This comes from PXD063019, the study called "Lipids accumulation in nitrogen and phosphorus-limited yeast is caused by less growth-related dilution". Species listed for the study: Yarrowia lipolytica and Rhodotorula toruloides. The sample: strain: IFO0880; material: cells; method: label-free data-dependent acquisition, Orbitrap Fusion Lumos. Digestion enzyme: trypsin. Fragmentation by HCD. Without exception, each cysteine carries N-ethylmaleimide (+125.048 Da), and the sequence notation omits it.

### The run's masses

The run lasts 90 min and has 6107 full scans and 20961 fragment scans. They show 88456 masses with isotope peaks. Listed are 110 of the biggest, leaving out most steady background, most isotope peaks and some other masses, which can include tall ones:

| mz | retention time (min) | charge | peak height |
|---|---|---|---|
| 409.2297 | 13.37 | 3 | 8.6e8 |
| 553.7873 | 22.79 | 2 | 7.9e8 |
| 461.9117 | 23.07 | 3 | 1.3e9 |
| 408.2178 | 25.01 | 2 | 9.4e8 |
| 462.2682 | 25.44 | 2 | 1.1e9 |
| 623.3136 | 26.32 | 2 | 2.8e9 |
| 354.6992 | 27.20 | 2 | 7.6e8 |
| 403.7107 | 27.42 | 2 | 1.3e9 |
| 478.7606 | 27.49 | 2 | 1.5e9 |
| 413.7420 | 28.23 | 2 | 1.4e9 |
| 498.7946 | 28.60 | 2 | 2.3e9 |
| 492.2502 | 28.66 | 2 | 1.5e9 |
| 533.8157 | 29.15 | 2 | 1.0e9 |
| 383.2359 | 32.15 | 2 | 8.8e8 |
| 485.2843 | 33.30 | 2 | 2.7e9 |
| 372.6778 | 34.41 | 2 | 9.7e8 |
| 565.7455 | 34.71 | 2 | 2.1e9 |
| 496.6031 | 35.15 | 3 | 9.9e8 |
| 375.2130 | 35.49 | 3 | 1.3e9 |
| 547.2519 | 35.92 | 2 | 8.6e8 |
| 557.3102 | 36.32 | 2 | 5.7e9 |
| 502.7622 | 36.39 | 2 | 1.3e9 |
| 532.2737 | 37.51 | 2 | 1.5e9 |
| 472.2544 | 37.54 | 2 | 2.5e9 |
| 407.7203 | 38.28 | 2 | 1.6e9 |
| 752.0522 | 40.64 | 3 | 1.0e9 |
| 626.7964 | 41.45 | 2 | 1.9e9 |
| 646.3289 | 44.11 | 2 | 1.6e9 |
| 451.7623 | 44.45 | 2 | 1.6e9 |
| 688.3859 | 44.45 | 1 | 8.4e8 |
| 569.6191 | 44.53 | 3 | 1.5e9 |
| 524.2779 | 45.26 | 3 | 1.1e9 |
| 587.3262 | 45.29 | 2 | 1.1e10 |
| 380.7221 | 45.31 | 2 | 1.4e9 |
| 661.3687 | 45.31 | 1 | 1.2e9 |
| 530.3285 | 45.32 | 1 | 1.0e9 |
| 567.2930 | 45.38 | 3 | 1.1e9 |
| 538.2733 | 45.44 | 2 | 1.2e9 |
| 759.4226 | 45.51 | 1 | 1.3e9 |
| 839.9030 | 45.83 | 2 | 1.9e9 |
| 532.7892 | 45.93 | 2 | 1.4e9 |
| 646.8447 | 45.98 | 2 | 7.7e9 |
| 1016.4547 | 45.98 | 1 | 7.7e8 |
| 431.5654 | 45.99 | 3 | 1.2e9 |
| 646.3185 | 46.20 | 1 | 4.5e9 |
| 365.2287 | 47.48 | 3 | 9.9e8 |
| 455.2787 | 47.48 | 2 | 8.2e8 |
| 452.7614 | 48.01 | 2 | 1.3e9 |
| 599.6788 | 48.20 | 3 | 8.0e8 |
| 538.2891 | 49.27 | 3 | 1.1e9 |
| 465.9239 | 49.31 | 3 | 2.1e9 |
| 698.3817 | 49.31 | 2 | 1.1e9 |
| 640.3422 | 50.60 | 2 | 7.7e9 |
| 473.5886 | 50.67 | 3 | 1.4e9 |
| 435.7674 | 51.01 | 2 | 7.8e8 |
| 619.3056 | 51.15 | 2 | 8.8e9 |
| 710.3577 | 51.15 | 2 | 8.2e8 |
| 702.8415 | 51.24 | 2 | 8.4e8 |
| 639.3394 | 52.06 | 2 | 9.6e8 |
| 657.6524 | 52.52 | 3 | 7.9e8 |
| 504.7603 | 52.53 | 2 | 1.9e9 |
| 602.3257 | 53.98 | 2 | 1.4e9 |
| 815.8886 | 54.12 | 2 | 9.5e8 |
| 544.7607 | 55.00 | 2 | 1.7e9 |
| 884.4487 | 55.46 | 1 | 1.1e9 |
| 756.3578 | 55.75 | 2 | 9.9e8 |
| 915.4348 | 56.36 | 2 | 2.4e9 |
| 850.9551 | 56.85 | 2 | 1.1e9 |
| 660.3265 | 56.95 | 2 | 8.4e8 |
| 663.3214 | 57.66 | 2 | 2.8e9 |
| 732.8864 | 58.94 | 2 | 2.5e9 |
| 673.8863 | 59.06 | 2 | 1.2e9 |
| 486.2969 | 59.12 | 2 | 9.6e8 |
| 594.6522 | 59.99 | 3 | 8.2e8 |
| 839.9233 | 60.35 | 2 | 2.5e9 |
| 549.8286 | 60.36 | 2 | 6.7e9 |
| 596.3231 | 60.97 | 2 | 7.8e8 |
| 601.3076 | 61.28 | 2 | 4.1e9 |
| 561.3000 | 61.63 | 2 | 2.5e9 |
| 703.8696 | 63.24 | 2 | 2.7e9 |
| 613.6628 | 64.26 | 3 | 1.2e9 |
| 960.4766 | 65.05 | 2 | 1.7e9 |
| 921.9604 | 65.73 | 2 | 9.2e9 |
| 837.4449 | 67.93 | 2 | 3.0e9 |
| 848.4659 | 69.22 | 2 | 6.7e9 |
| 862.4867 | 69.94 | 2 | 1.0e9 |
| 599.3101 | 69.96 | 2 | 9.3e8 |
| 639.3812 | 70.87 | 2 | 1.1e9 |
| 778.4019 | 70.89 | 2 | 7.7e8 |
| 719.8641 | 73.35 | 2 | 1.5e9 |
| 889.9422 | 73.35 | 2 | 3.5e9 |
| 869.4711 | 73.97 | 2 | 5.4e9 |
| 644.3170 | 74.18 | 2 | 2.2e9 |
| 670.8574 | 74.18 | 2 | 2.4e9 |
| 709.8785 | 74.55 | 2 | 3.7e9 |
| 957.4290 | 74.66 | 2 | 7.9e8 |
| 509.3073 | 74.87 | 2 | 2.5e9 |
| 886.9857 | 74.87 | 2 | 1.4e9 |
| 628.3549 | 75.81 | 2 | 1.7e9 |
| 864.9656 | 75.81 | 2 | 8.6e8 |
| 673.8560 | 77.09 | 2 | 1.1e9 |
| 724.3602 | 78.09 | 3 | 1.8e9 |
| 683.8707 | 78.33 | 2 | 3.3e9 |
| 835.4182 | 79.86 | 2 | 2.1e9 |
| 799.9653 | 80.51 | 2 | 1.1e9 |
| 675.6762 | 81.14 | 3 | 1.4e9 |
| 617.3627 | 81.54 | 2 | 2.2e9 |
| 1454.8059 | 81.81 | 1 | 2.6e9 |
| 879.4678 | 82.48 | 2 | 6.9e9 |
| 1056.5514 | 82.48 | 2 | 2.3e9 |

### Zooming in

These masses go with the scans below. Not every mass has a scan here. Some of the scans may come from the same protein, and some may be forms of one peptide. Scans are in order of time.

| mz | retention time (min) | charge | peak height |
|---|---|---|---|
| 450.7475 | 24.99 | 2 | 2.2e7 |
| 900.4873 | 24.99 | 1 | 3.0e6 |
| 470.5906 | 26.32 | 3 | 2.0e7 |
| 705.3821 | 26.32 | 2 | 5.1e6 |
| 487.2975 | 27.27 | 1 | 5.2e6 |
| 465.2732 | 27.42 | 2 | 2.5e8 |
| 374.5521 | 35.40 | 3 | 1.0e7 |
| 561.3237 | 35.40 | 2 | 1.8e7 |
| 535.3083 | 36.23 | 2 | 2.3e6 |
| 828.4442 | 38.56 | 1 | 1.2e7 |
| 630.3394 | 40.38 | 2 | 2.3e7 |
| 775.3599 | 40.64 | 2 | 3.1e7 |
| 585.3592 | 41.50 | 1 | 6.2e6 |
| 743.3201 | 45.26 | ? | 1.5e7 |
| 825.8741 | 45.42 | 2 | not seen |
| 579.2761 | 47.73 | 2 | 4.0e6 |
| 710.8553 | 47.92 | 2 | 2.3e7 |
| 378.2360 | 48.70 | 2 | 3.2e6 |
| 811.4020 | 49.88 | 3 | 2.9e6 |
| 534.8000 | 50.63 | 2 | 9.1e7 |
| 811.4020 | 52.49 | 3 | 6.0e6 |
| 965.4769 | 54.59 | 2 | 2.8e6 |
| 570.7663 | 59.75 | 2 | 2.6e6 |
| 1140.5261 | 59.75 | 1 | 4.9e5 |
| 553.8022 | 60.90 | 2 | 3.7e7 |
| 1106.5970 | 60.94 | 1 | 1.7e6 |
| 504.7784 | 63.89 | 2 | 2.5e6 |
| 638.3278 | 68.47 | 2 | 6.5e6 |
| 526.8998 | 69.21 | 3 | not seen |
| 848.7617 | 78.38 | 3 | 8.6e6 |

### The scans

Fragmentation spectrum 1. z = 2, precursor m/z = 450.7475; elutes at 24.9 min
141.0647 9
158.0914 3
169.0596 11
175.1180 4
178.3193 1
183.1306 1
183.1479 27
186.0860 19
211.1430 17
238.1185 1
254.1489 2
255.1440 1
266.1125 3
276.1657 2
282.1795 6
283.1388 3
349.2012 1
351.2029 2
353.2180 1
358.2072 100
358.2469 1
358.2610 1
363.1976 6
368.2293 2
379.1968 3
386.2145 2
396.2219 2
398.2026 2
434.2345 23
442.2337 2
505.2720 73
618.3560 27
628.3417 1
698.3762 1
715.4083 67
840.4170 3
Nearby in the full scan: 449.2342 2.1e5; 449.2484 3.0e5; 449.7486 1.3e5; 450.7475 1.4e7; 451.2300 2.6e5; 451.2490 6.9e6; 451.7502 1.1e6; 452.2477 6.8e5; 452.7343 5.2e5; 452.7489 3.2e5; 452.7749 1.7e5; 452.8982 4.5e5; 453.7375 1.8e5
Marked peaks: 175.12 [y1], 276.17 [y2], 363.20 [y3], 434.23 [y4], 505.27 [y5], 618.36 [y6], 715.41 [y7], 358.21 [y7^2], 186.09 [b2], 283.14 [b3], 396.22 [b4], 698.38 [y7-NH3], 349.20 [y7-H2O^2], 169.06 [b2-NH3], 266.11 [b3-NH3], 379.20 [b4-NH3], 158.09 [a2], 255.14 [a3], 368.23 [a4], 442.23 [prec-NH3^2], 183.15 [internal PL-CO], 211.14 [internal PL], 282.18 [internal PLA], 353.22 [internal PLAA]
Matches:
1. ANPLAASTR: secure, 99%
Protein: Protein transport protein SEC31 (AAT19DRAFT_12671, A0A2T0AGX2)

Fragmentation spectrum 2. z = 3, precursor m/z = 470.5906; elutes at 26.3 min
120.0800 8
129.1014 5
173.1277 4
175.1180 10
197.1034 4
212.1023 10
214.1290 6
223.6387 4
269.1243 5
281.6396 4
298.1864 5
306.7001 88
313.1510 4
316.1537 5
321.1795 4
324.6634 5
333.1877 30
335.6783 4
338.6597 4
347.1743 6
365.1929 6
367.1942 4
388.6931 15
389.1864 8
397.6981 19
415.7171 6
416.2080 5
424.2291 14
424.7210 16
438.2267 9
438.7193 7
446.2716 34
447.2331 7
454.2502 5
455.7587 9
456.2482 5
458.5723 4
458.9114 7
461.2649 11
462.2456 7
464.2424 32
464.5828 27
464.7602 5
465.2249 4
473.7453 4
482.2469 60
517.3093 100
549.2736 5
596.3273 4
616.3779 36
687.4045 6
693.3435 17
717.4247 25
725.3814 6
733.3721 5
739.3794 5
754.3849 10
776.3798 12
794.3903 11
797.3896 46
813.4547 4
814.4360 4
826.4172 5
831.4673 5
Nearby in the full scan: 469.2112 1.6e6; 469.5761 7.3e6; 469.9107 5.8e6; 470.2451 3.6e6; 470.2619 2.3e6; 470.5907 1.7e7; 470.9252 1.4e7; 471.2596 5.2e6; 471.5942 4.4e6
Marked peaks: 175.12 [y1], 333.19 [y3], 446.27 [y4], 223.64 [y4^2], 517.31 [y5], 616.38 [y6], 717.42 [y7], 831.47 [y8], 464.76 [y9^2], 214.13 [b2], 482.25 [b5], 693.34 [b7], 347.17 [b7^2], 794.39 [b8], 397.70 [b8^2], 447.23 [b9^2], 813.45 [y8-H2O], 814.44 [y8-NH3], 455.76 [y9-H2O^2], 456.25 [y9-NH3^2], 197.10 [b2-NH3], 465.22 [b5-NH3], 281.64 [b6-NH3^2], 338.66 [b7-NH3^2], 776.38 [b8-H2O], 388.69 [b8-H2O^2], 389.19 [b8-NH3^2], 438.23 [b9-H2O^2], 438.72 [b9-NH3^2], 473.75 [b10-H2O^2], 454.25 [a5], 464.58 [prec-H2O^3], 212.10 [internal NP], 269.12 [internal PGN], 313.15 [internal PNT]
Matches:
1. GRPGNPNTVALGTR: secure, 99%
Protein: ATP-dependent RNA helicase (FGENESH: predicted gene_5.589, A0A0K3CE24)

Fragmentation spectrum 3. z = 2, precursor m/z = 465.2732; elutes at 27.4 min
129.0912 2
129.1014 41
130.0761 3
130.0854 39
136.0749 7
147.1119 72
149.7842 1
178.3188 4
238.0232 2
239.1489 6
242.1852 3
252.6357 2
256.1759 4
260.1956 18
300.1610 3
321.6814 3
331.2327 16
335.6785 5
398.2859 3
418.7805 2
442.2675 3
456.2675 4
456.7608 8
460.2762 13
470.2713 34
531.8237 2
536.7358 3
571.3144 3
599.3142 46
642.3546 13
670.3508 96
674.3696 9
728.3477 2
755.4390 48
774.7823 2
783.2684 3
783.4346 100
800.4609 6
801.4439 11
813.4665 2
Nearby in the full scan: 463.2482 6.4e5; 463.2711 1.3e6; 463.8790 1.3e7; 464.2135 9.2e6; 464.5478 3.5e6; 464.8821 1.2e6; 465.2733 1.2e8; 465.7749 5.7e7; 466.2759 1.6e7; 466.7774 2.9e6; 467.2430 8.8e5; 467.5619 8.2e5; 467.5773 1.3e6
Marked peaks: 147.11 [y1], 260.20 [y2], 331.23 [y3], 460.28 [y4], 674.37 [y6], 256.18 [b2], 470.27 [b4], 599.31 [b5], 300.16 [b5^2], 670.35 [b6], 335.68 [b6^2], 783.43 [b7], 129.10 [y1-H2O], 130.09 [y1-NH3], 242.19 [y2-H2O], 442.27 [y4-H2O], 239.15 [b2-NH3], 571.31 [a5], 642.35 [a6], 755.44 [a7], 456.27 [prec-H2O^2], 456.76 [prec-NH3^2]
Matches:
1. VRVDEALK: secure, 98%
Protein: Protein transport protein SEC31 (AAT19DRAFT_12671, A0A2T0AGX2)

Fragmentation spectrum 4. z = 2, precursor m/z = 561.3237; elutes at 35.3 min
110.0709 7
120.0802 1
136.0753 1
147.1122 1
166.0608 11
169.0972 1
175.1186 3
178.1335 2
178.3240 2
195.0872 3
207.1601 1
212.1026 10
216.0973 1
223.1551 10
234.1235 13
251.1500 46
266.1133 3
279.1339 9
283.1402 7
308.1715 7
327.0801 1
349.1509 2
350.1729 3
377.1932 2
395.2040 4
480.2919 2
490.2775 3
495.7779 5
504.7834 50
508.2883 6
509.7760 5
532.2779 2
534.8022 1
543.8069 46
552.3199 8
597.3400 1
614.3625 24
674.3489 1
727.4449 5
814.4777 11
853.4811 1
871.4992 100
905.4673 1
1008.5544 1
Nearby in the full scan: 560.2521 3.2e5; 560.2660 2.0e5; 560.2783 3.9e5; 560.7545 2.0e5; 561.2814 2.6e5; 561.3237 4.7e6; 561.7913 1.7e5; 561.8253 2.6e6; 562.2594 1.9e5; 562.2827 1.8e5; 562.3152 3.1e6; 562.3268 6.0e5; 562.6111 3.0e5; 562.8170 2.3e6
Marked peaks: 175.12 [y1], 614.36 [y5], 727.44 [y6], 814.48 [y7], 871.50 [y8], 1008.55 [y9], 504.78 [y9^2], 251.15 [b2], 308.17 [b3], 395.20 [b4], 508.29 [b5], 597.34 [y5-NH3], 853.48 [y8-H2O], 495.78 [y9-H2O^2], 377.19 [b4-H2O], 490.28 [b5-H2O], 223.16 [a2], 480.29 [a5], 552.32 [prec-H2O^2], 195.09 [internal HG], 110.07 [imm H]
Matches:
1. LHGSLPLQTR: secure, 99%
Protein: ATP-dependent RNA helicase (FGENESH: predicted gene_5.589, A0A0K3CE24)

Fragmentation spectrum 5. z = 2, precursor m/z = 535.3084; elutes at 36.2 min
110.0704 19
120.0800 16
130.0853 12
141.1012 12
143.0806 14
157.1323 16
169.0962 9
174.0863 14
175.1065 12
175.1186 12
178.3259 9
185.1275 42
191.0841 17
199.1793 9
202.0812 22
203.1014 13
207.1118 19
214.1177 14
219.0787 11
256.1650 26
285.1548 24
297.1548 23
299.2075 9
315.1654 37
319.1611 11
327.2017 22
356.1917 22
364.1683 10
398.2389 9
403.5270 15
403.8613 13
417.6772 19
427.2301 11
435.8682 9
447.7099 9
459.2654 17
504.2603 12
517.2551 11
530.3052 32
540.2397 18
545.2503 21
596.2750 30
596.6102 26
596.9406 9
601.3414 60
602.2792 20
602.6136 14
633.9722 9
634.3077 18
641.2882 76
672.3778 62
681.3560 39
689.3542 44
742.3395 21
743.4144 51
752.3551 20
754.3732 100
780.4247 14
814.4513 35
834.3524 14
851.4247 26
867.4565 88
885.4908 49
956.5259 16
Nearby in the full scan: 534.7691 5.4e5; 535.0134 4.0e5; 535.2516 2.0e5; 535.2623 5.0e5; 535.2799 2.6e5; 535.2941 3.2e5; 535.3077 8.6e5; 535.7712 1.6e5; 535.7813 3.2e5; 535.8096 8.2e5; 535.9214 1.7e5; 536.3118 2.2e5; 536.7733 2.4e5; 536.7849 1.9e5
Marked peaks: 175.12 [y1], 459.27 [y5], 530.31 [y6], 601.34 [y7], 672.38 [y8], 743.41 [y9], 814.45 [y10], 885.49 [y11], 956.53 [y12], 185.13 [b2], 256.17 [b3], 327.20 [b4], 398.24 [b5], 157.13 [a2], 299.21 [a4], 214.12 [internal AAA], 285.15 [internal AAAA]
Matches:
1. IAAAAAAAAAAAR: secure, 99%
Protein: [histone H3]-trimethyl-L-lysine(9) demethylase (FGENESH: predicted gene_4.59, A0A0K3CCW9)

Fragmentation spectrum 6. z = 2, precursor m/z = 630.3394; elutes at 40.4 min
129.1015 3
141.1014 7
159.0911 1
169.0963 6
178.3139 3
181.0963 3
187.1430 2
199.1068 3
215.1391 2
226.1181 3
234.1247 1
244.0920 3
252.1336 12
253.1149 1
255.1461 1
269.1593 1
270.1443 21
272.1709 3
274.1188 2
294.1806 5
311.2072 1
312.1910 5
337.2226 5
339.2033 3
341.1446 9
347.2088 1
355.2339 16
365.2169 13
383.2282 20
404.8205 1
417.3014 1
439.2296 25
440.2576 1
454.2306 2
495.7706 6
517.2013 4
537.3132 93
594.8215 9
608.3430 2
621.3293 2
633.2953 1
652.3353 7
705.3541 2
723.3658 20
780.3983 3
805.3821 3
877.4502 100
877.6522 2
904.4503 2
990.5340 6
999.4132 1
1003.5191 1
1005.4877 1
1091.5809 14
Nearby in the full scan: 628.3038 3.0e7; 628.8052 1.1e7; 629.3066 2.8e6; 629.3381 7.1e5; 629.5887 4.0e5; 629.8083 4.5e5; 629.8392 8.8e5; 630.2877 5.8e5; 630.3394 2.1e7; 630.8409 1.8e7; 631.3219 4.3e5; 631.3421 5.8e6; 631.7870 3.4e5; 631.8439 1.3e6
Marked peaks: 272.17 [y2], 440.26 [y4], 537.31 [y5], 652.34 [y6], 780.40 [y7], 877.45 [y8], 439.23 [y8^2], 990.53 [y9], 495.77 [y9^2], 1091.58 [y10], 594.82 [y11^2], 169.10 [b2], 270.14 [b3], 383.23 [b4], 608.34 [b6], 723.37 [b7], 255.15 [y2-NH3], 252.13 [b3-H2O], 365.22 [b4-H2O], 705.35 [b7-H2O], 141.10 [a2], 355.23 [a4], 621.33 [prec-H2O^2], 181.10 [internal PT-H2O], 187.14 [internal TL-CO], 199.11 [internal PT], 215.14 [internal TL], 226.12 [internal PQ], 244.09 [internal QD], 294.18 [internal PTL-H2O], 312.19 [internal PTL], 339.20 [internal LPQ], 341.14 [internal PQD], 454.23 [internal LPQD]
Matches:
1. APTLPQDPPAPR: secure, 99%
Protein: Putative alpha-amylase (AAT19DRAFT_11993, A0A2T0AEZ2)

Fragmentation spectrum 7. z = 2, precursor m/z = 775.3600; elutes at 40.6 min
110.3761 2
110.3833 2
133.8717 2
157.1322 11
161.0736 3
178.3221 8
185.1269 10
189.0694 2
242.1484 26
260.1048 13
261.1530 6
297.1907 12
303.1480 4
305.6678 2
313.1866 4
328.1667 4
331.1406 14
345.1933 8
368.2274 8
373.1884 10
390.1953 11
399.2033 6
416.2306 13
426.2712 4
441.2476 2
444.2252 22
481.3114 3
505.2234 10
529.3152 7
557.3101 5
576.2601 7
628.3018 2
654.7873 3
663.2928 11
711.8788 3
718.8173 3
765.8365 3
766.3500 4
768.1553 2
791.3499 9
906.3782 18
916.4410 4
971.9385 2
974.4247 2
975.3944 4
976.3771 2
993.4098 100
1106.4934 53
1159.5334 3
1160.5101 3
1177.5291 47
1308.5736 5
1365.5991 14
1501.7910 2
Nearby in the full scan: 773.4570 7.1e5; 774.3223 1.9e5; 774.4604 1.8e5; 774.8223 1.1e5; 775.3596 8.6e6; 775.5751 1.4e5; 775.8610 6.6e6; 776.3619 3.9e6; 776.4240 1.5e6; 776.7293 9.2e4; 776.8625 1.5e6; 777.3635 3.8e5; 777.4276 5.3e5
Marked peaks: 261.15 [y3], 390.20 [y4], 505.22 [y5], 576.26 [y6], 663.29 [y7], 791.35 [y8], 906.38 [y9], 993.41 [y10], 1106.49 [y11], 1177.53 [y12], 1308.57 [y13], 654.79 [y13^2], 1365.60 [y14], 718.82 [y15^2], 185.13 [b2], 242.15 [b3], 373.19 [b4], 444.23 [b5], 557.31 [b6], 1160.51 [b12], 975.39 [y10-H2O], 976.38 [y10-NH3], 157.13 [a2], 345.19 [a4], 416.23 [a5], 529.32 [a6], 766.35 [prec-H2O^2], 161.07 [internal GM-CO], 189.07 [internal GM], 260.10 [internal AGM], 331.14 [internal AGMA]
Matches:
1. LAGMAISDQSADEGGK: secure, 99%
Protein: ATP-dependent RNA helicase (FGENESH: predicted gene_5.589, A0A0K3CE24)

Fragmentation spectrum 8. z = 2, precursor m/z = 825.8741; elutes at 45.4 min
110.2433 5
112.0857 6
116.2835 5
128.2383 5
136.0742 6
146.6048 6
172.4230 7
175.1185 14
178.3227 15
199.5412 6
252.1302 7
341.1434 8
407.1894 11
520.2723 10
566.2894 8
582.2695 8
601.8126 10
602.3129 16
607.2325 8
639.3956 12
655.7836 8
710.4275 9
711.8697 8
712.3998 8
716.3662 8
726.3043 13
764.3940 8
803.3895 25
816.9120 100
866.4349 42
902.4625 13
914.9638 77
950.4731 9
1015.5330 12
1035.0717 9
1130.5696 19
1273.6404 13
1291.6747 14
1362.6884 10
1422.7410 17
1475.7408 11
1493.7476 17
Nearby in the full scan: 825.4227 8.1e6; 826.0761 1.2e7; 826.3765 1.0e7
Marked peaks: 602.31 [y5], 716.37 [y6], 803.39 [y7], 902.46 [y8], 1015.53 [y9], 1130.57 [y10]
Matches:
1. GMGGAM[Oxidation]DLVSNPEQTK: favoured, 75%
2. GM[Oxidation]GGAMDLVSNPEQTK: outside chance, 10%
Too few site-determining ions to place the modification firmly.
Protein: Succinyl-CoA:3-ketoacid-coenzyme A transferase (RHTO0S_06e02872g, A0A061B1Q2)

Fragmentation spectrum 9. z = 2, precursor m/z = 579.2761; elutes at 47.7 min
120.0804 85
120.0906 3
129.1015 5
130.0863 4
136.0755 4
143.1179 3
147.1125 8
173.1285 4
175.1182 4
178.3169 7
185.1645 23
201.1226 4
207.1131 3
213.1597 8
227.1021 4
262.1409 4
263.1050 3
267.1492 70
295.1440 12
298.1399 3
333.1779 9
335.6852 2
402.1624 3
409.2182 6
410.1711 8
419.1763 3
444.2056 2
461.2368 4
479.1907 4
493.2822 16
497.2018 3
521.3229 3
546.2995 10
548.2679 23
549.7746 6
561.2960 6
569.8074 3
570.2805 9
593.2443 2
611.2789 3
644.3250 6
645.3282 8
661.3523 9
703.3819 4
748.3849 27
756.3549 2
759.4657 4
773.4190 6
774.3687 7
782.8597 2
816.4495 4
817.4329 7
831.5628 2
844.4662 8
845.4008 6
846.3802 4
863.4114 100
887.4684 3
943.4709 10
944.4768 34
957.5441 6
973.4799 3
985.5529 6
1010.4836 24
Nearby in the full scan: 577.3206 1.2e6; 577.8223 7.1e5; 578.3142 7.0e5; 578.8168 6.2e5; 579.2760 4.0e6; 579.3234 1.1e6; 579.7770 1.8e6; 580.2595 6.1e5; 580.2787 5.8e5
Marked peaks: 147.11 [y1], 262.14 [y2], 333.18 [y3], 461.24 [y4], 548.27 [y5], 661.35 [y6], 748.38 [y7], 863.41 [y8], 1010.48 [y9], 295.14 [b2], 410.17 [b3], 497.20 [b4], 129.10 [y1-H2O], 130.09 [y1-NH3], 444.21 [y4-NH3], 644.33 [y6-NH3], 845.40 [y8-H2O], 846.38 [y8-NH3], 479.19 [b4-H2O], 267.15 [a2], 173.13 [internal SI-CO], 201.12 [internal SI], 263.11 [internal FD], 402.16 [internal SQAD], 120.08 [imm F]
Matches:
1. FFDSISQADK: secure, 99%
Protein: BY PROTMAP: gi|647400532|emb|CDR46091.1| RHTO0S12e00210g1_1 [Rhodosporidium toruloides] (FGENESH: predicted gene_14.264, A0A0K3CPF1)

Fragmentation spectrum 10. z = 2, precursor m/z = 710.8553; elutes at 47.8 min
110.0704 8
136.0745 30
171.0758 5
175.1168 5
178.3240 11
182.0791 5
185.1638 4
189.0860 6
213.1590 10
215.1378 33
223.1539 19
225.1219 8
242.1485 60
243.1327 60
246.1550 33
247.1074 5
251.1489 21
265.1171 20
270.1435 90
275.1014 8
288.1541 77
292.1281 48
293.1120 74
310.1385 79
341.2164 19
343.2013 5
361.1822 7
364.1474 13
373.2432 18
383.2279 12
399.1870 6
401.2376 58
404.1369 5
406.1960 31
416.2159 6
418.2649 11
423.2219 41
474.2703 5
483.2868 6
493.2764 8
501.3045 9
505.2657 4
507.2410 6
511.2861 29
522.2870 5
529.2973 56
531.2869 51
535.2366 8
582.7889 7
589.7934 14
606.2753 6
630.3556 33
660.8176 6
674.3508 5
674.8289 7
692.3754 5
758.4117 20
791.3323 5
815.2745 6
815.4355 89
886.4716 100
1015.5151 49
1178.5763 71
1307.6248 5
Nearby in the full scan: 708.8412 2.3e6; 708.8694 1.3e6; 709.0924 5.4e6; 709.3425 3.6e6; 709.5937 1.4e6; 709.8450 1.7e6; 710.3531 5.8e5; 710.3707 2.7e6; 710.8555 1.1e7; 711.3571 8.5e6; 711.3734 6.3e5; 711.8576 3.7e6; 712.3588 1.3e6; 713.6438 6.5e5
Marked peaks: 175.12 [y1], 246.16 [y2], 361.18 [y3], 474.27 [y4], 531.29 [y5], 630.36 [y6], 758.41 [y7], 815.44 [y8], 886.47 [y9], 1015.52 [y10], 1178.58 [y11], 589.79 [y11^2], 1307.62 [y12], 243.13 [b2], 406.20 [b3], 535.24 [b4], 606.28 [b5], 225.12 [b2-H2O], 215.14 [a2], 507.24 [a4], 265.12 [internal EY-CO], 275.10 [internal EY-H2O], 293.11 [internal EY], 364.15 [internal YEA], 136.07 [imm Y]
Matches:
1. LEYEAGQVGLDAR: secure, 99%
Protein: Bulb-type lectin domain-containing protein (AAT19DRAFT_11995, A0A2T0AF01)

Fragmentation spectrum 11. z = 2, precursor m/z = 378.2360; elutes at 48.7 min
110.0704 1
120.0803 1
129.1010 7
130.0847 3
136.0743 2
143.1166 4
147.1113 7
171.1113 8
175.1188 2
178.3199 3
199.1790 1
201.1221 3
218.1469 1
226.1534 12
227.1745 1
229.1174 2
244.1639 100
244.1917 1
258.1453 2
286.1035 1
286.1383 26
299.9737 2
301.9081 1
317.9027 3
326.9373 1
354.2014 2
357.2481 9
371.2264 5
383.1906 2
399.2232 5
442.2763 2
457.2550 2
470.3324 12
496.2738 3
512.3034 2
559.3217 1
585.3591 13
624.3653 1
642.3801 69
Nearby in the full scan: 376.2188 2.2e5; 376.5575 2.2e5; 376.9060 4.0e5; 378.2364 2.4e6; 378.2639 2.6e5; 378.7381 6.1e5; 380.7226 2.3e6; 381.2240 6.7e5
Marked peaks: 147.11 [y1], 244.16 [y2], 357.25 [y3], 470.33 [y4], 585.36 [y5], 642.38 [y6], 171.11 [b2], 286.14 [b3], 399.22 [b4], 512.30 [b5], 129.10 [y1-H2O], 130.08 [y1-NH3], 226.15 [y2-H2O], 624.37 [y6-H2O], 143.12 [a2], 258.15 [a3], 371.23 [a4], 199.18 [internal LL-CO], 201.12 [internal DL-CO], 227.17 [internal LL], 229.12 [internal DL]
Matches:
1. LGDLLPK: secure, 99%
Protein: [histone H3]-trimethyl-L-lysine(9) demethylase (FGENESH: predicted gene_4.59, A0A0K3CCW9)

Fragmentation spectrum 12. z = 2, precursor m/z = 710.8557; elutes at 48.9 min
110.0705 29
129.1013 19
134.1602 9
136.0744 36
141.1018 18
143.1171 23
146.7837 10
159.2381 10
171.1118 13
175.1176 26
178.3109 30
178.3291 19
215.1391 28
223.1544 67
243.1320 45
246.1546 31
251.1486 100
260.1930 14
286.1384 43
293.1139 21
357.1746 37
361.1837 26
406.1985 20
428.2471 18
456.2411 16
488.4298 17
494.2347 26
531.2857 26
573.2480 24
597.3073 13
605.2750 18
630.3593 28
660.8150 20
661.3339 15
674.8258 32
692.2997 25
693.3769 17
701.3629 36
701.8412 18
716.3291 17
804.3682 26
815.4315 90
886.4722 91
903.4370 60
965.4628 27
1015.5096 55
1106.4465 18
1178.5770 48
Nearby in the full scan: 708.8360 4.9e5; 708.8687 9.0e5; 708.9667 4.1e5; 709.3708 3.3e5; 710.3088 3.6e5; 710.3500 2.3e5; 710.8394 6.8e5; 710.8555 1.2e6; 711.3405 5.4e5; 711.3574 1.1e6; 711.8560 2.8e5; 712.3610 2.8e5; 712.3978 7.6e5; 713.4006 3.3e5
Same precursor as scan 10. Shared peaks include that scan's y2, y3, y5, y6, y8, y9, y10 and y11.
Marked peaks: 175.12 [y1], 246.15 [y2], 361.18 [y3], 531.29 [y5], 630.36 [y6], 815.43 [y8], 886.47 [y9], 1015.51 [y10], 1178.58 [y11], 243.13 [b2], 406.20 [b3], 215.14 [a2], 701.84 [prec-H2O^2], 286.14 [internal GLD], 357.17 [internal GLDA], 136.07 [imm Y]
Matches:
1. LEYEAGQVGLDAR: secure, 99%
Protein: Bulb-type lectin domain-containing protein (AAT19DRAFT_11995, A0A2T0AF01)

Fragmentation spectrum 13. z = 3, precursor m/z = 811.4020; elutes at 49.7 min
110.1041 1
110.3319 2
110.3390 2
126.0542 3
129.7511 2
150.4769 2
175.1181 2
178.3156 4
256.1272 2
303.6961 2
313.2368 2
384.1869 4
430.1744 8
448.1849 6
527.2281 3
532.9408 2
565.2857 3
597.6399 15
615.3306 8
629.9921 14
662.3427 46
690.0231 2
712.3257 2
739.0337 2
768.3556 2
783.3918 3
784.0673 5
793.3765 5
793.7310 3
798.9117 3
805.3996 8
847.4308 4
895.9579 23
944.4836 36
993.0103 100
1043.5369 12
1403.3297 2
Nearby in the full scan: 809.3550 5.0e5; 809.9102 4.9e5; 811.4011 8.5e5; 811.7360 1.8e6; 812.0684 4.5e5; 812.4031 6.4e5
Marked peaks: 175.12 [y1], 798.91 [y16^2], 847.43 [y17^2], 895.96 [y18^2], 944.48 [y19^2], 993.01 [y20^2], 1043.54 [y21^2], 448.18 [b5], 384.19 [b5-CH4SO], 430.17 [b5-H2O], 527.23 [b6-H2O], 805.40 [prec-H2O^3], 256.13 [internal PSA]
Matches:
1. GAAM[Oxidation]TPPPPPQGAAFPRPPSAGGMR: probable, 90%
Protein: Protein transport protein SEC31 (AAT19DRAFT_12671, A0A2T0AGX2)

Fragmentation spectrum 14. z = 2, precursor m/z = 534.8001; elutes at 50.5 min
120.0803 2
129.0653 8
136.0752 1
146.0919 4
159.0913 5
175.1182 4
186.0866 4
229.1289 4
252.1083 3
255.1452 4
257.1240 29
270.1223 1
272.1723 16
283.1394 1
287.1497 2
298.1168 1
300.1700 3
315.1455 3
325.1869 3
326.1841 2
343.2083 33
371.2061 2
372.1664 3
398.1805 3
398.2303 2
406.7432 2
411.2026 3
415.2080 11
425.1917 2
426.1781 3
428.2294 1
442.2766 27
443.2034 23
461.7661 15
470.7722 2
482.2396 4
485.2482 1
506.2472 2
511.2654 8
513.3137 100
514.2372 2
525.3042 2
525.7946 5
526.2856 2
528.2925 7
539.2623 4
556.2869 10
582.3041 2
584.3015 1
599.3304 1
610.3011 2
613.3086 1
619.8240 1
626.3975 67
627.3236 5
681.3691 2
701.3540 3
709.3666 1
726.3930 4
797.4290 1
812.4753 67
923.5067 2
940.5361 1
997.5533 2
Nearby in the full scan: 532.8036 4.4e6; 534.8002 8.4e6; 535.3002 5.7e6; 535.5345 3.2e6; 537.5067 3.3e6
Marked peaks: 175.12 [y1], 272.17 [y2], 343.21 [y3], 442.28 [y4], 513.31 [y5], 626.40 [y6], 812.48 [y7], 406.74 [y7^2], 940.54 [y8], 470.77 [y8^2], 997.55 [y9], 129.07 [b2], 257.12 [b3], 443.20 [b4], 556.29 [b5], 627.32 [b6], 726.39 [b7], 797.43 [b8], 255.15 [y2-NH3], 326.18 [y3-NH3], 398.23 [y7-NH3^2], 923.51 [y8-NH3], 425.19 [b4-H2O], 426.18 [b4-NH3], 539.26 [b5-NH3], 610.30 [b6-NH3], 709.37 [b7-NH3], 229.13 [a3], 415.21 [a4], 528.29 [a5], 599.33 [a6], 525.79 [prec-H2O^2], 526.29 [prec-NH3^2], 186.09 [internal GQ], 287.15 [internal QW-CO], 300.17 [internal WI], 315.15 [internal QW], 371.21 [internal WIA], 372.17 [internal GQW], 428.23 [internal QWI], 485.25 [internal GQWI], 159.09 [imm W]
Matches:
1. AGQWIAVAPR: secure, 99%
Protein: Bulb-type lectin domain-containing protein (AAT19DRAFT_11995, A0A2T0AF01)

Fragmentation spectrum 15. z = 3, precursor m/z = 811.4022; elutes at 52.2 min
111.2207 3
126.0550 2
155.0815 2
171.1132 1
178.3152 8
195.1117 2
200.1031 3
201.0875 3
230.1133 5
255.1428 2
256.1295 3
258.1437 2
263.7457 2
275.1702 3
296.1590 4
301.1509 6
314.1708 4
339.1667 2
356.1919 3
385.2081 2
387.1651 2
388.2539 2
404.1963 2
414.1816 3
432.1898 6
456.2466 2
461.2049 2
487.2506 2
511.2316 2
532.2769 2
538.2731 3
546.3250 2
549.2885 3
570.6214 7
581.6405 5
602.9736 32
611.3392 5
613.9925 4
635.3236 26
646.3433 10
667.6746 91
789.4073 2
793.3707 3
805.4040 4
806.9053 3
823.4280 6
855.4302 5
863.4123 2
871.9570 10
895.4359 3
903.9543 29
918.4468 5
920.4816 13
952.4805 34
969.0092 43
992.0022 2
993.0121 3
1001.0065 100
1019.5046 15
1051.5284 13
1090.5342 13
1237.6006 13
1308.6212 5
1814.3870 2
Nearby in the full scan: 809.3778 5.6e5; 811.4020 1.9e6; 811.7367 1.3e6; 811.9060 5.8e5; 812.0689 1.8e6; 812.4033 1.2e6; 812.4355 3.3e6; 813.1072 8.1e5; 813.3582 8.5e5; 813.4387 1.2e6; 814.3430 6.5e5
Marked peaks: 806.91 [y16^2], 855.43 [y17^2], 903.95 [y18^2], 952.48 [y19^2], 1001.01 [y20^2], 1051.53 [y21^2], 200.10 [b3], 432.19 [b5], 823.43 [y17-CH4SO^2], 871.96 [y18-CH4SO^2], 895.44 [y18-NH3^2], 920.48 [y19-CH4SO^2], 969.01 [y20-CH4SO^2], 992.00 [y20-H2O^2], 414.18 [b5-H2O], 511.23 [b6-H2O], 404.20 [a5], 805.40 [prec-H2O^3], 256.13 [internal PSA], 296.16 [internal TPP]
Matches:
1. GAAMTPPPPPQGAAFPRPPSAGGM[Oxidation]R: probable, 90%
Protein: Protein transport protein SEC31 (AAT19DRAFT_12671, A0A2T0AGX2)

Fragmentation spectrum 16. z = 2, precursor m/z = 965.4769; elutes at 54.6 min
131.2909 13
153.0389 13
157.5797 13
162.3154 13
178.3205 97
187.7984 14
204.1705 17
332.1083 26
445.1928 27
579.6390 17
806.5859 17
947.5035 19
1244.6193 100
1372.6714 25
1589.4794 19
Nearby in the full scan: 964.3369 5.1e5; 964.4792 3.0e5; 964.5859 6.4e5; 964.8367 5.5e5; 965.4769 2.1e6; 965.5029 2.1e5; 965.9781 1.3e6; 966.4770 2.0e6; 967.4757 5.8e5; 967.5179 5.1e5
Marked peaks: 1244.62 [y13], 1372.67 [y14], 332.11 [b3], 445.19 [b4]
Matches:
1. DTDLLQPTQSAAVAESGAR: uncertain, 60%
Protein: Protein transport protein SEC31 (AAT19DRAFT_12671, A0A2T0AGX2), if the peptide is right

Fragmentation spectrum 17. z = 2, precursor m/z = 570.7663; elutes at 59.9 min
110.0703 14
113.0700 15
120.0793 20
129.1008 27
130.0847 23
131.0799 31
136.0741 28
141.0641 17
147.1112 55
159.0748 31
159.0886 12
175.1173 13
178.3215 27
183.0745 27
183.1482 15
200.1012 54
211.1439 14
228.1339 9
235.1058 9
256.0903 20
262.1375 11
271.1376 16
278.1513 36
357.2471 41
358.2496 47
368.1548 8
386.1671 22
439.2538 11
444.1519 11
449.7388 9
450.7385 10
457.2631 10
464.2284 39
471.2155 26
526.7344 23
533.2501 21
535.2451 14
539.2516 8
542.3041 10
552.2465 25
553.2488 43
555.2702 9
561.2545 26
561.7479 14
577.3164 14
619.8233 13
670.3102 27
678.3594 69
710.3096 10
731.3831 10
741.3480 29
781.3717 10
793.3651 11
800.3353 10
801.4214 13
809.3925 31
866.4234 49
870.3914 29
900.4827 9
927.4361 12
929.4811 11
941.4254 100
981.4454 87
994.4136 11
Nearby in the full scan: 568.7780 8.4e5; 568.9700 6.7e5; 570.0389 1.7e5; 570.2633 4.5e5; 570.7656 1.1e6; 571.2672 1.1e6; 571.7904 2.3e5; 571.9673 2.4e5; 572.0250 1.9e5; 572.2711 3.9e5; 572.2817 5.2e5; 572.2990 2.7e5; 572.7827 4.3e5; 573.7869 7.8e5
Marked peaks: 147.11 [y1], 278.15 [y2], 464.23 [y3], 577.32 [y4], 678.36 [y5], 809.39 [y6], 866.42 [y7], 981.45 [y8], 159.07 [b2], 129.10 [y1-H2O], 130.08 [y1-NH3], 141.06 [b2-H2O], 256.09 [b3-H2O], 444.15 [b5-H2O], 131.08 [a2], 561.25 [prec-H2O^2], 561.75 [prec-NH3^2], 159.09 [imm W]
Matches:
1. GTDGMTIWMK picked at isotope +1: probable, 90%

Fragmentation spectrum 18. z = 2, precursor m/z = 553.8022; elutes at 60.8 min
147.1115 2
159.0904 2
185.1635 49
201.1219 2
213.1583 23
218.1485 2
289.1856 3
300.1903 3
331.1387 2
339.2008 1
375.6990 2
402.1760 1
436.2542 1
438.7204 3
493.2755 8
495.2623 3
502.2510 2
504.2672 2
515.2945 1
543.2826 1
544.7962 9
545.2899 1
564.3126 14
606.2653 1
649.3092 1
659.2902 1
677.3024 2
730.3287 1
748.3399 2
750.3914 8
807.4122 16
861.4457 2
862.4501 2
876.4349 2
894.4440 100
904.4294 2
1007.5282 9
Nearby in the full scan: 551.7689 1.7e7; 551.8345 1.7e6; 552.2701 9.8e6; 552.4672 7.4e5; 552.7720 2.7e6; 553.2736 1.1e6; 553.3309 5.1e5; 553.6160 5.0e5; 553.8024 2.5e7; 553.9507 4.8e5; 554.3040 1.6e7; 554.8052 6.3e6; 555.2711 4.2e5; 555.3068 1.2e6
Marked peaks: 147.11 [y1], 218.15 [y2], 289.19 [y3], 436.25 [y4], 493.28 [y5], 564.31 [y6], 750.39 [y7], 375.70 [y7^2], 807.41 [y8], 894.44 [y9], 1007.53 [y10], 504.27 [y10^2], 213.16 [b2], 300.19 [b3], 201.12 [y2-NH3], 876.43 [y9-H2O], 438.72 [y9-H2O^2], 495.26 [y10-H2O^2], 339.20 [b4-H2O], 185.16 [a2], 544.80 [prec-H2O^2], 545.29 [prec-NH3^2], 331.14 [internal SGW], 402.18 [internal SGWA], 159.09 [imm W]
Matches:
1. VLSGWAGFAAK: secure, 99%
Protein: BY PROTMAP: gi|472580437|gb|EMS18237.1| delta-12 fatty acid desaturase [Rhodosporidium toruloides NP11] gi|647395144|emb|CDR36347.1| RHTO0S02e00760g1_1 [Rhodosporidium toruloides] (FGENESH: predicted gene_1.422, A0A0K3CBP2)

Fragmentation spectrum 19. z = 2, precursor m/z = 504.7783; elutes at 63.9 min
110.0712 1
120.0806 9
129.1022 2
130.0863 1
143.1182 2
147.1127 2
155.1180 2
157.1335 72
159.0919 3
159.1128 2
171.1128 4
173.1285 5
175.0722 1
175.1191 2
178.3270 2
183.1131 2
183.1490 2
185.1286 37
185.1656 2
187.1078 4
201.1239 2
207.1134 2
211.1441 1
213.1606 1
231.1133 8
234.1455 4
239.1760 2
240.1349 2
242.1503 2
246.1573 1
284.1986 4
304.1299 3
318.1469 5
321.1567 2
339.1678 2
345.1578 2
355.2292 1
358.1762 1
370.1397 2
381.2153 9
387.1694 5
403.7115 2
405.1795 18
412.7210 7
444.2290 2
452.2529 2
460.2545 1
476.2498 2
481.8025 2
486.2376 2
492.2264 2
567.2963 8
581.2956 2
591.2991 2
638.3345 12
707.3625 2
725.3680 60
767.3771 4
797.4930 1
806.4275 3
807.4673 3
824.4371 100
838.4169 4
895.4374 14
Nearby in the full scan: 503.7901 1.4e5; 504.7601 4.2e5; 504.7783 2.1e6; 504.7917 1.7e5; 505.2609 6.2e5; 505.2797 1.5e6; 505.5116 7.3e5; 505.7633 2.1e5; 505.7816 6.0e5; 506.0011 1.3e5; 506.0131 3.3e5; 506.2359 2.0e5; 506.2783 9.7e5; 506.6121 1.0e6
Marked peaks: 147.11 [y1], 234.15 [y2], 381.22 [y3], 567.30 [y4], 638.33 [y5], 725.37 [y6], 824.44 [y7], 412.72 [y7^2], 185.13 [b2], 284.20 [b3], 129.10 [y1-H2O], 130.09 [y1-NH3], 707.36 [y6-H2O], 806.43 [y7-H2O], 403.71 [y7-H2O^2], 460.25 [y8-H2O^2], 157.13 [a2], 159.11 [internal VS-CO], 185.17 [internal IV-CO], 187.11 [internal VS], 213.16 [internal IV], 345.16 [internal SAW], 444.23 [internal VSAW], 492.23 [internal SAWF], 120.08 [imm F], 159.09 [imm W]
Matches:
1. AIVSAWFSK: secure, 98%
Protein: BY PROTMAP: gi|647400532|emb|CDR46091.1| RHTO0S12e00210g1_1 [Rhodosporidium toruloides] (FGENESH: predicted gene_14.264, A0A0K3CPF1)

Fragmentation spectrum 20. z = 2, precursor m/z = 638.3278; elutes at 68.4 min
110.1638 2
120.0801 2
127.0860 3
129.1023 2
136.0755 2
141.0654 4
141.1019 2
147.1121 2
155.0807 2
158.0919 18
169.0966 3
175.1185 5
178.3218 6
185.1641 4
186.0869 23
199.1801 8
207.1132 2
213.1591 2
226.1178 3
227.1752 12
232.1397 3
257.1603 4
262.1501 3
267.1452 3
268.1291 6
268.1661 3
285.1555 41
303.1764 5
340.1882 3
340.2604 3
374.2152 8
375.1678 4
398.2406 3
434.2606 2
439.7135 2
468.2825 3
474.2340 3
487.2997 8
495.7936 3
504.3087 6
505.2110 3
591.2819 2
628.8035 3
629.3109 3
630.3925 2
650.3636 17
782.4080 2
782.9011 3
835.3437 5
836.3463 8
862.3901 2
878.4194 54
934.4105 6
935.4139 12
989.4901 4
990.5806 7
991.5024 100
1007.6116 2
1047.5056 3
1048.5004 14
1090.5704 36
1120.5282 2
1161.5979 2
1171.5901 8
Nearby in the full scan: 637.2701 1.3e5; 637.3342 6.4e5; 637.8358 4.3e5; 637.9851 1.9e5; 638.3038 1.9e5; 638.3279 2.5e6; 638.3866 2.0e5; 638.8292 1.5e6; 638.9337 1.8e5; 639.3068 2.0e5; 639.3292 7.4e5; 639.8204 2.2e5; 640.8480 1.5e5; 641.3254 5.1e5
Marked peaks: 175.12 [y1], 232.14 [y2], 303.18 [y3], 374.22 [y4], 487.30 [y5], 650.36 [y6], 878.42 [y7], 439.71 [y7^2], 991.50 [y8], 1090.57 [y9], 1161.60 [y10], 186.09 [b2], 285.16 [b3], 398.24 [b4], 267.15 [b3-H2O], 268.13 [b3-NH3], 158.09 [a2], 257.16 [a3], 185.16 [internal VL-CO], 213.16 [internal VL], 505.21 [internal LCY], 136.08 [imm Y]
Matches:
1. NAVLCYLAAGR: secure, 99%
Protein: Protein transport protein SEC31 (AAT19DRAFT_12671, A0A2T0AGX2)

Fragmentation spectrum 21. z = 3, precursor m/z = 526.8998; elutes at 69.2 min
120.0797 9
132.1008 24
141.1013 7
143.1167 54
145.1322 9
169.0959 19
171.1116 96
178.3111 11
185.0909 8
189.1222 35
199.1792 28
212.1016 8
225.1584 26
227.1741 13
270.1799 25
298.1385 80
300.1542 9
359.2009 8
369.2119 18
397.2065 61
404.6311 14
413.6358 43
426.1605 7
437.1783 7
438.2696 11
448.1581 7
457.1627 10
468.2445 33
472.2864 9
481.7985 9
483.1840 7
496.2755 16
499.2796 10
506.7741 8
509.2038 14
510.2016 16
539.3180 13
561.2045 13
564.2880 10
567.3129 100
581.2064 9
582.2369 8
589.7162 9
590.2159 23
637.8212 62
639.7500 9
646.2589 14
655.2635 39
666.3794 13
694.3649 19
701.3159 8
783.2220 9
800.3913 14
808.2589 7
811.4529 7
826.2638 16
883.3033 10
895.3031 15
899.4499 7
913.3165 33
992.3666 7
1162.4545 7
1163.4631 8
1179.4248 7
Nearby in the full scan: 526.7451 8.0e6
Marked peaks: 132.10 [y1], 189.12 [y2], 913.32 [y9], 171.11 [b2], 270.18 [b3], 438.27 [b5], 567.31 [b6], 666.38 [b7], 1162.45 [b12], 300.15 [y3-H2O], 895.30 [y9-H2O], 143.12 [a2], 539.32 [a6], 298.14 [internal PAE], 397.21 [internal VPAE], 1163.46 [b12 iso1]
Matches:
1. VAVPAEVPSDSGVEGL and an iron(III) ion in place of three protons (+52.911 Da), position not fixed by the fragments: probable, 90%
Protein: BY PROTMAP: gi|472580437|gb|EMS18237.1| delta-12 fatty acid desaturase [Rhodosporidium toruloides NP11] gi|647395144|emb|CDR36347.1| RHTO0S02e00760g1_1 [Rhodosporidium toruloides] (FGENESH: predicted gene_1.422, A0A0K3CBP2)

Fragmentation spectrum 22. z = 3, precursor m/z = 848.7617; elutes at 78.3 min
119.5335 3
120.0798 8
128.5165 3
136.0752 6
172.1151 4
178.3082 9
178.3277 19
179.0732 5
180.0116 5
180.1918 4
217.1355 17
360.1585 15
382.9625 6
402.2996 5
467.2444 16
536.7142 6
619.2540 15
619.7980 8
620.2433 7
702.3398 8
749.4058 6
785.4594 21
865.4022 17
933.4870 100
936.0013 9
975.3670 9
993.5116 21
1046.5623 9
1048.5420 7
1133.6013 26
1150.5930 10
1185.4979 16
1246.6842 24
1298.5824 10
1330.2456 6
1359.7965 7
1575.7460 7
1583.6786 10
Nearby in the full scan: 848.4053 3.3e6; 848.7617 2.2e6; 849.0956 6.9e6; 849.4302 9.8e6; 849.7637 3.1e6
Marked peaks: 749.41 [y7], 933.49 [y9], 467.24 [y9^2], 1046.56 [y10], 1133.60 [y11], 1246.68 [y12], 1359.80 [y13], 785.46 [y15^2], 936.00 [y18^2], 993.51 [y19^2], 1150.59 [y22^2], 360.16 [b3], 975.37 [b9], 1185.50 [b11], 1298.58 [b12], 1048.54 [y20-H2O^2], 217.14 [a2]
Matches:
1. MLDAQN[Deamidated]GEDPLILSLPSPHSGPVR: probable, 90%
Protein: Protein transport protein SEC31 (AAT19DRAFT_12671, A0A2T0AGX2)

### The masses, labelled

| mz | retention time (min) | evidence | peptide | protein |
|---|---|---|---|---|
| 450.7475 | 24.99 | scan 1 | ANPLAASTR | Protein transport protein SEC31 (A0A2T0AGX2) |
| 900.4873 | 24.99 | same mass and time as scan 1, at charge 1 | ANPLAASTR | Protein transport protein SEC31 (A0A2T0AGX2) |
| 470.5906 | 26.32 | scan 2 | GRPGNPNTVALGTR | ATP-dependent RNA helicase (A0A0K3CE24) |
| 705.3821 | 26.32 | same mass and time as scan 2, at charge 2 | GRPGNPNTVALGTR | ATP-dependent RNA helicase (A0A0K3CE24) |
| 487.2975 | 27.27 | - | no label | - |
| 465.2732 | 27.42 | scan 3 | VRVDEALK | Protein transport protein SEC31 (A0A2T0AGX2) |
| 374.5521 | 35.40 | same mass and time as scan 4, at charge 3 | LHGSLPLQTR | ATP-dependent RNA helicase (A0A0K3CE24) |
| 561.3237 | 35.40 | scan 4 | LHGSLPLQTR | ATP-dependent RNA helicase (A0A0K3CE24) |
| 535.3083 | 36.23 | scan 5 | IAAAAAAAAAAAR | [histone H3]-trimethyl-L-lysine(9) demethylase (A0A0K3CCW9) |
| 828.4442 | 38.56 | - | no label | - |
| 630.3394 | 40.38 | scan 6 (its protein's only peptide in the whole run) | APTLPQDPPAPR | Putative alpha-amylase (A0A2T0AEZ2) (rests on one peptide) |
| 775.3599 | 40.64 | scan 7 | LAGMAISDQSADEGGK | ATP-dependent RNA helicase (A0A0K3CE24) |
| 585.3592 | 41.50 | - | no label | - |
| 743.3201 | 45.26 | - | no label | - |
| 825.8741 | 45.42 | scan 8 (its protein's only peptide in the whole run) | GMGGAM[Oxidation]DLVSNPEQTK (site uncertain) | Succinyl-CoA:3-ketoacid-coenzyme A transferase (A0A061B1Q2) (rests on one peptide) |
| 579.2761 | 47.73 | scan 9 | FFDSISQADK | BY PROTMAP: gi|647400532|emb|CDR46091.1| RHTO0S12e00210g1_1 [Rhodosporidium toruloides] (A0A0K3CPF1) |
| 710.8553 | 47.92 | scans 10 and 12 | LEYEAGQVGLDAR | Bulb-type lectin domain-containing protein (A0A2T0AF01) |
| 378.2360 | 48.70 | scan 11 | LGDLLPK | [histone H3]-trimethyl-L-lysine(9) demethylase (A0A0K3CCW9) |
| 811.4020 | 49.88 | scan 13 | GAAM[Oxidation]TPPPPPQGAAFPRPPSAGGMR | Protein transport protein SEC31 (A0A2T0AGX2) |
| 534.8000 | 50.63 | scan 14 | AGQWIAVAPR | Bulb-type lectin domain-containing protein (A0A2T0AF01) |
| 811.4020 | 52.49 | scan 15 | GAAMTPPPPPQGAAFPRPPSAGGM[Oxidation]R | Protein transport protein SEC31 (A0A2T0AGX2) |
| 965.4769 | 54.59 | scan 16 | DTDLLQPTQSAAVAESGAR (uncertain) | Protein transport protein SEC31 (A0A2T0AGX2), if the peptide is right |
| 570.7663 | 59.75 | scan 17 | GTDGMTIWMK picked at isotope +1 | - |
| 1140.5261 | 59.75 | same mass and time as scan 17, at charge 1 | GTDGMTIWMK picked at isotope +1 | - |
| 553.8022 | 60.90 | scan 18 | VLSGWAGFAAK | BY PROTMAP: gi|472580437|gb|EMS18237.1| delta-12 fatty acid desaturase [Rhodosporidium toruloides NP11] gi|647395144|emb|CDR36347.1| RHTO0S02e00760g1_1 [Rhodosporidium toruloides] (A0A0K3CBP2) |
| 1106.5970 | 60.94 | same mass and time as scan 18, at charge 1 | VLSGWAGFAAK | BY PROTMAP: gi|472580437|gb|EMS18237.1| delta-12 fatty acid desaturase [Rhodosporidium toruloides NP11] gi|647395144|emb|CDR36347.1| RHTO0S02e00760g1_1 [Rhodosporidium toruloides] (A0A0K3CBP2) |
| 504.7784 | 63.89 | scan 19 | AIVSAWFSK | BY PROTMAP: gi|647400532|emb|CDR46091.1| RHTO0S12e00210g1_1 [Rhodosporidium toruloides] (A0A0K3CPF1) |
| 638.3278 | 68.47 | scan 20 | NAVLCYLAAGR | Protein transport protein SEC31 (A0A2T0AGX2) |
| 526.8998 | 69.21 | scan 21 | VAVPAEVPSDSGVEGL plus an iron(III) ion in place of three protons (+52.911 Da), site not determined | BY PROTMAP: gi|472580437|gb|EMS18237.1| delta-12 fatty acid desaturase [Rhodosporidium toruloides NP11] gi|647395144|emb|CDR36347.1| RHTO0S02e00760g1_1 [Rhodosporidium toruloides] (A0A0K3CBP2) |
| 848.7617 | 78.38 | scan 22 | MLDAQN[Deamidated]GEDPLILSLPSPHSGPVR | Protein transport protein SEC31 (A0A2T0AGX2) |

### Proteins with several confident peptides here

- Scans 1, 3, 13, 15, 20 and 22: 5 peptides of Protein transport protein SEC31 (AAT19DRAFT_12671, A0A2T0AGX2). These scans cover residues 106-129, 537-544, 837-847, 1016-1024 and 1386-1410 of its 1681 residues. Scan 16 may belong here too.
- Scans 2, 4 and 7: 3 peptides of ATP-dependent RNA helicase (FGENESH: predicted gene_5.589, A0A0K3CE24). These scans cover residues 390-403, 474-489 and 657-666 of its 942 residues.
- Scans 5 and 11: 2 peptides of [histone H3]-trimethyl-L-lysine(9) demethylase (FGENESH: predicted gene_4.59, A0A0K3CCW9). These scans cover residues 492-498 and 699-711 of its 1277 residues.
- Scans 9 and 19: 2 peptides of BY PROTMAP: gi|647400532|emb|CDR46091.1| RHTO0S12e00210g1_1 [Rhodosporidium toruloides] (FGENESH: predicted gene_14.264, A0A0K3CPF1). These scans cover residues 325-334 and 1016-1024 of its 1030 residues.
- Scans 10, 12 and 14: 2 peptides of Bulb-type lectin domain-containing protein (AAT19DRAFT_11995, A0A2T0AF01). These scans cover residues 398-410 and 570-579 of its 770 residues.
- Scans 18 and 21: 2 peptides of BY PROTMAP: gi|472580437|gb|EMS18237.1| delta-12 fatty acid desaturase [Rhodosporidium toruloides NP11] gi|647395144|emb|CDR36347.1| RHTO0S02e00760g1_1 [Rhodosporidium toruloides] (FGENESH: predicted gene_1.422, A0A0K3CBP2). These scans cover residues 106-116 and 436-451 of its 451 residues.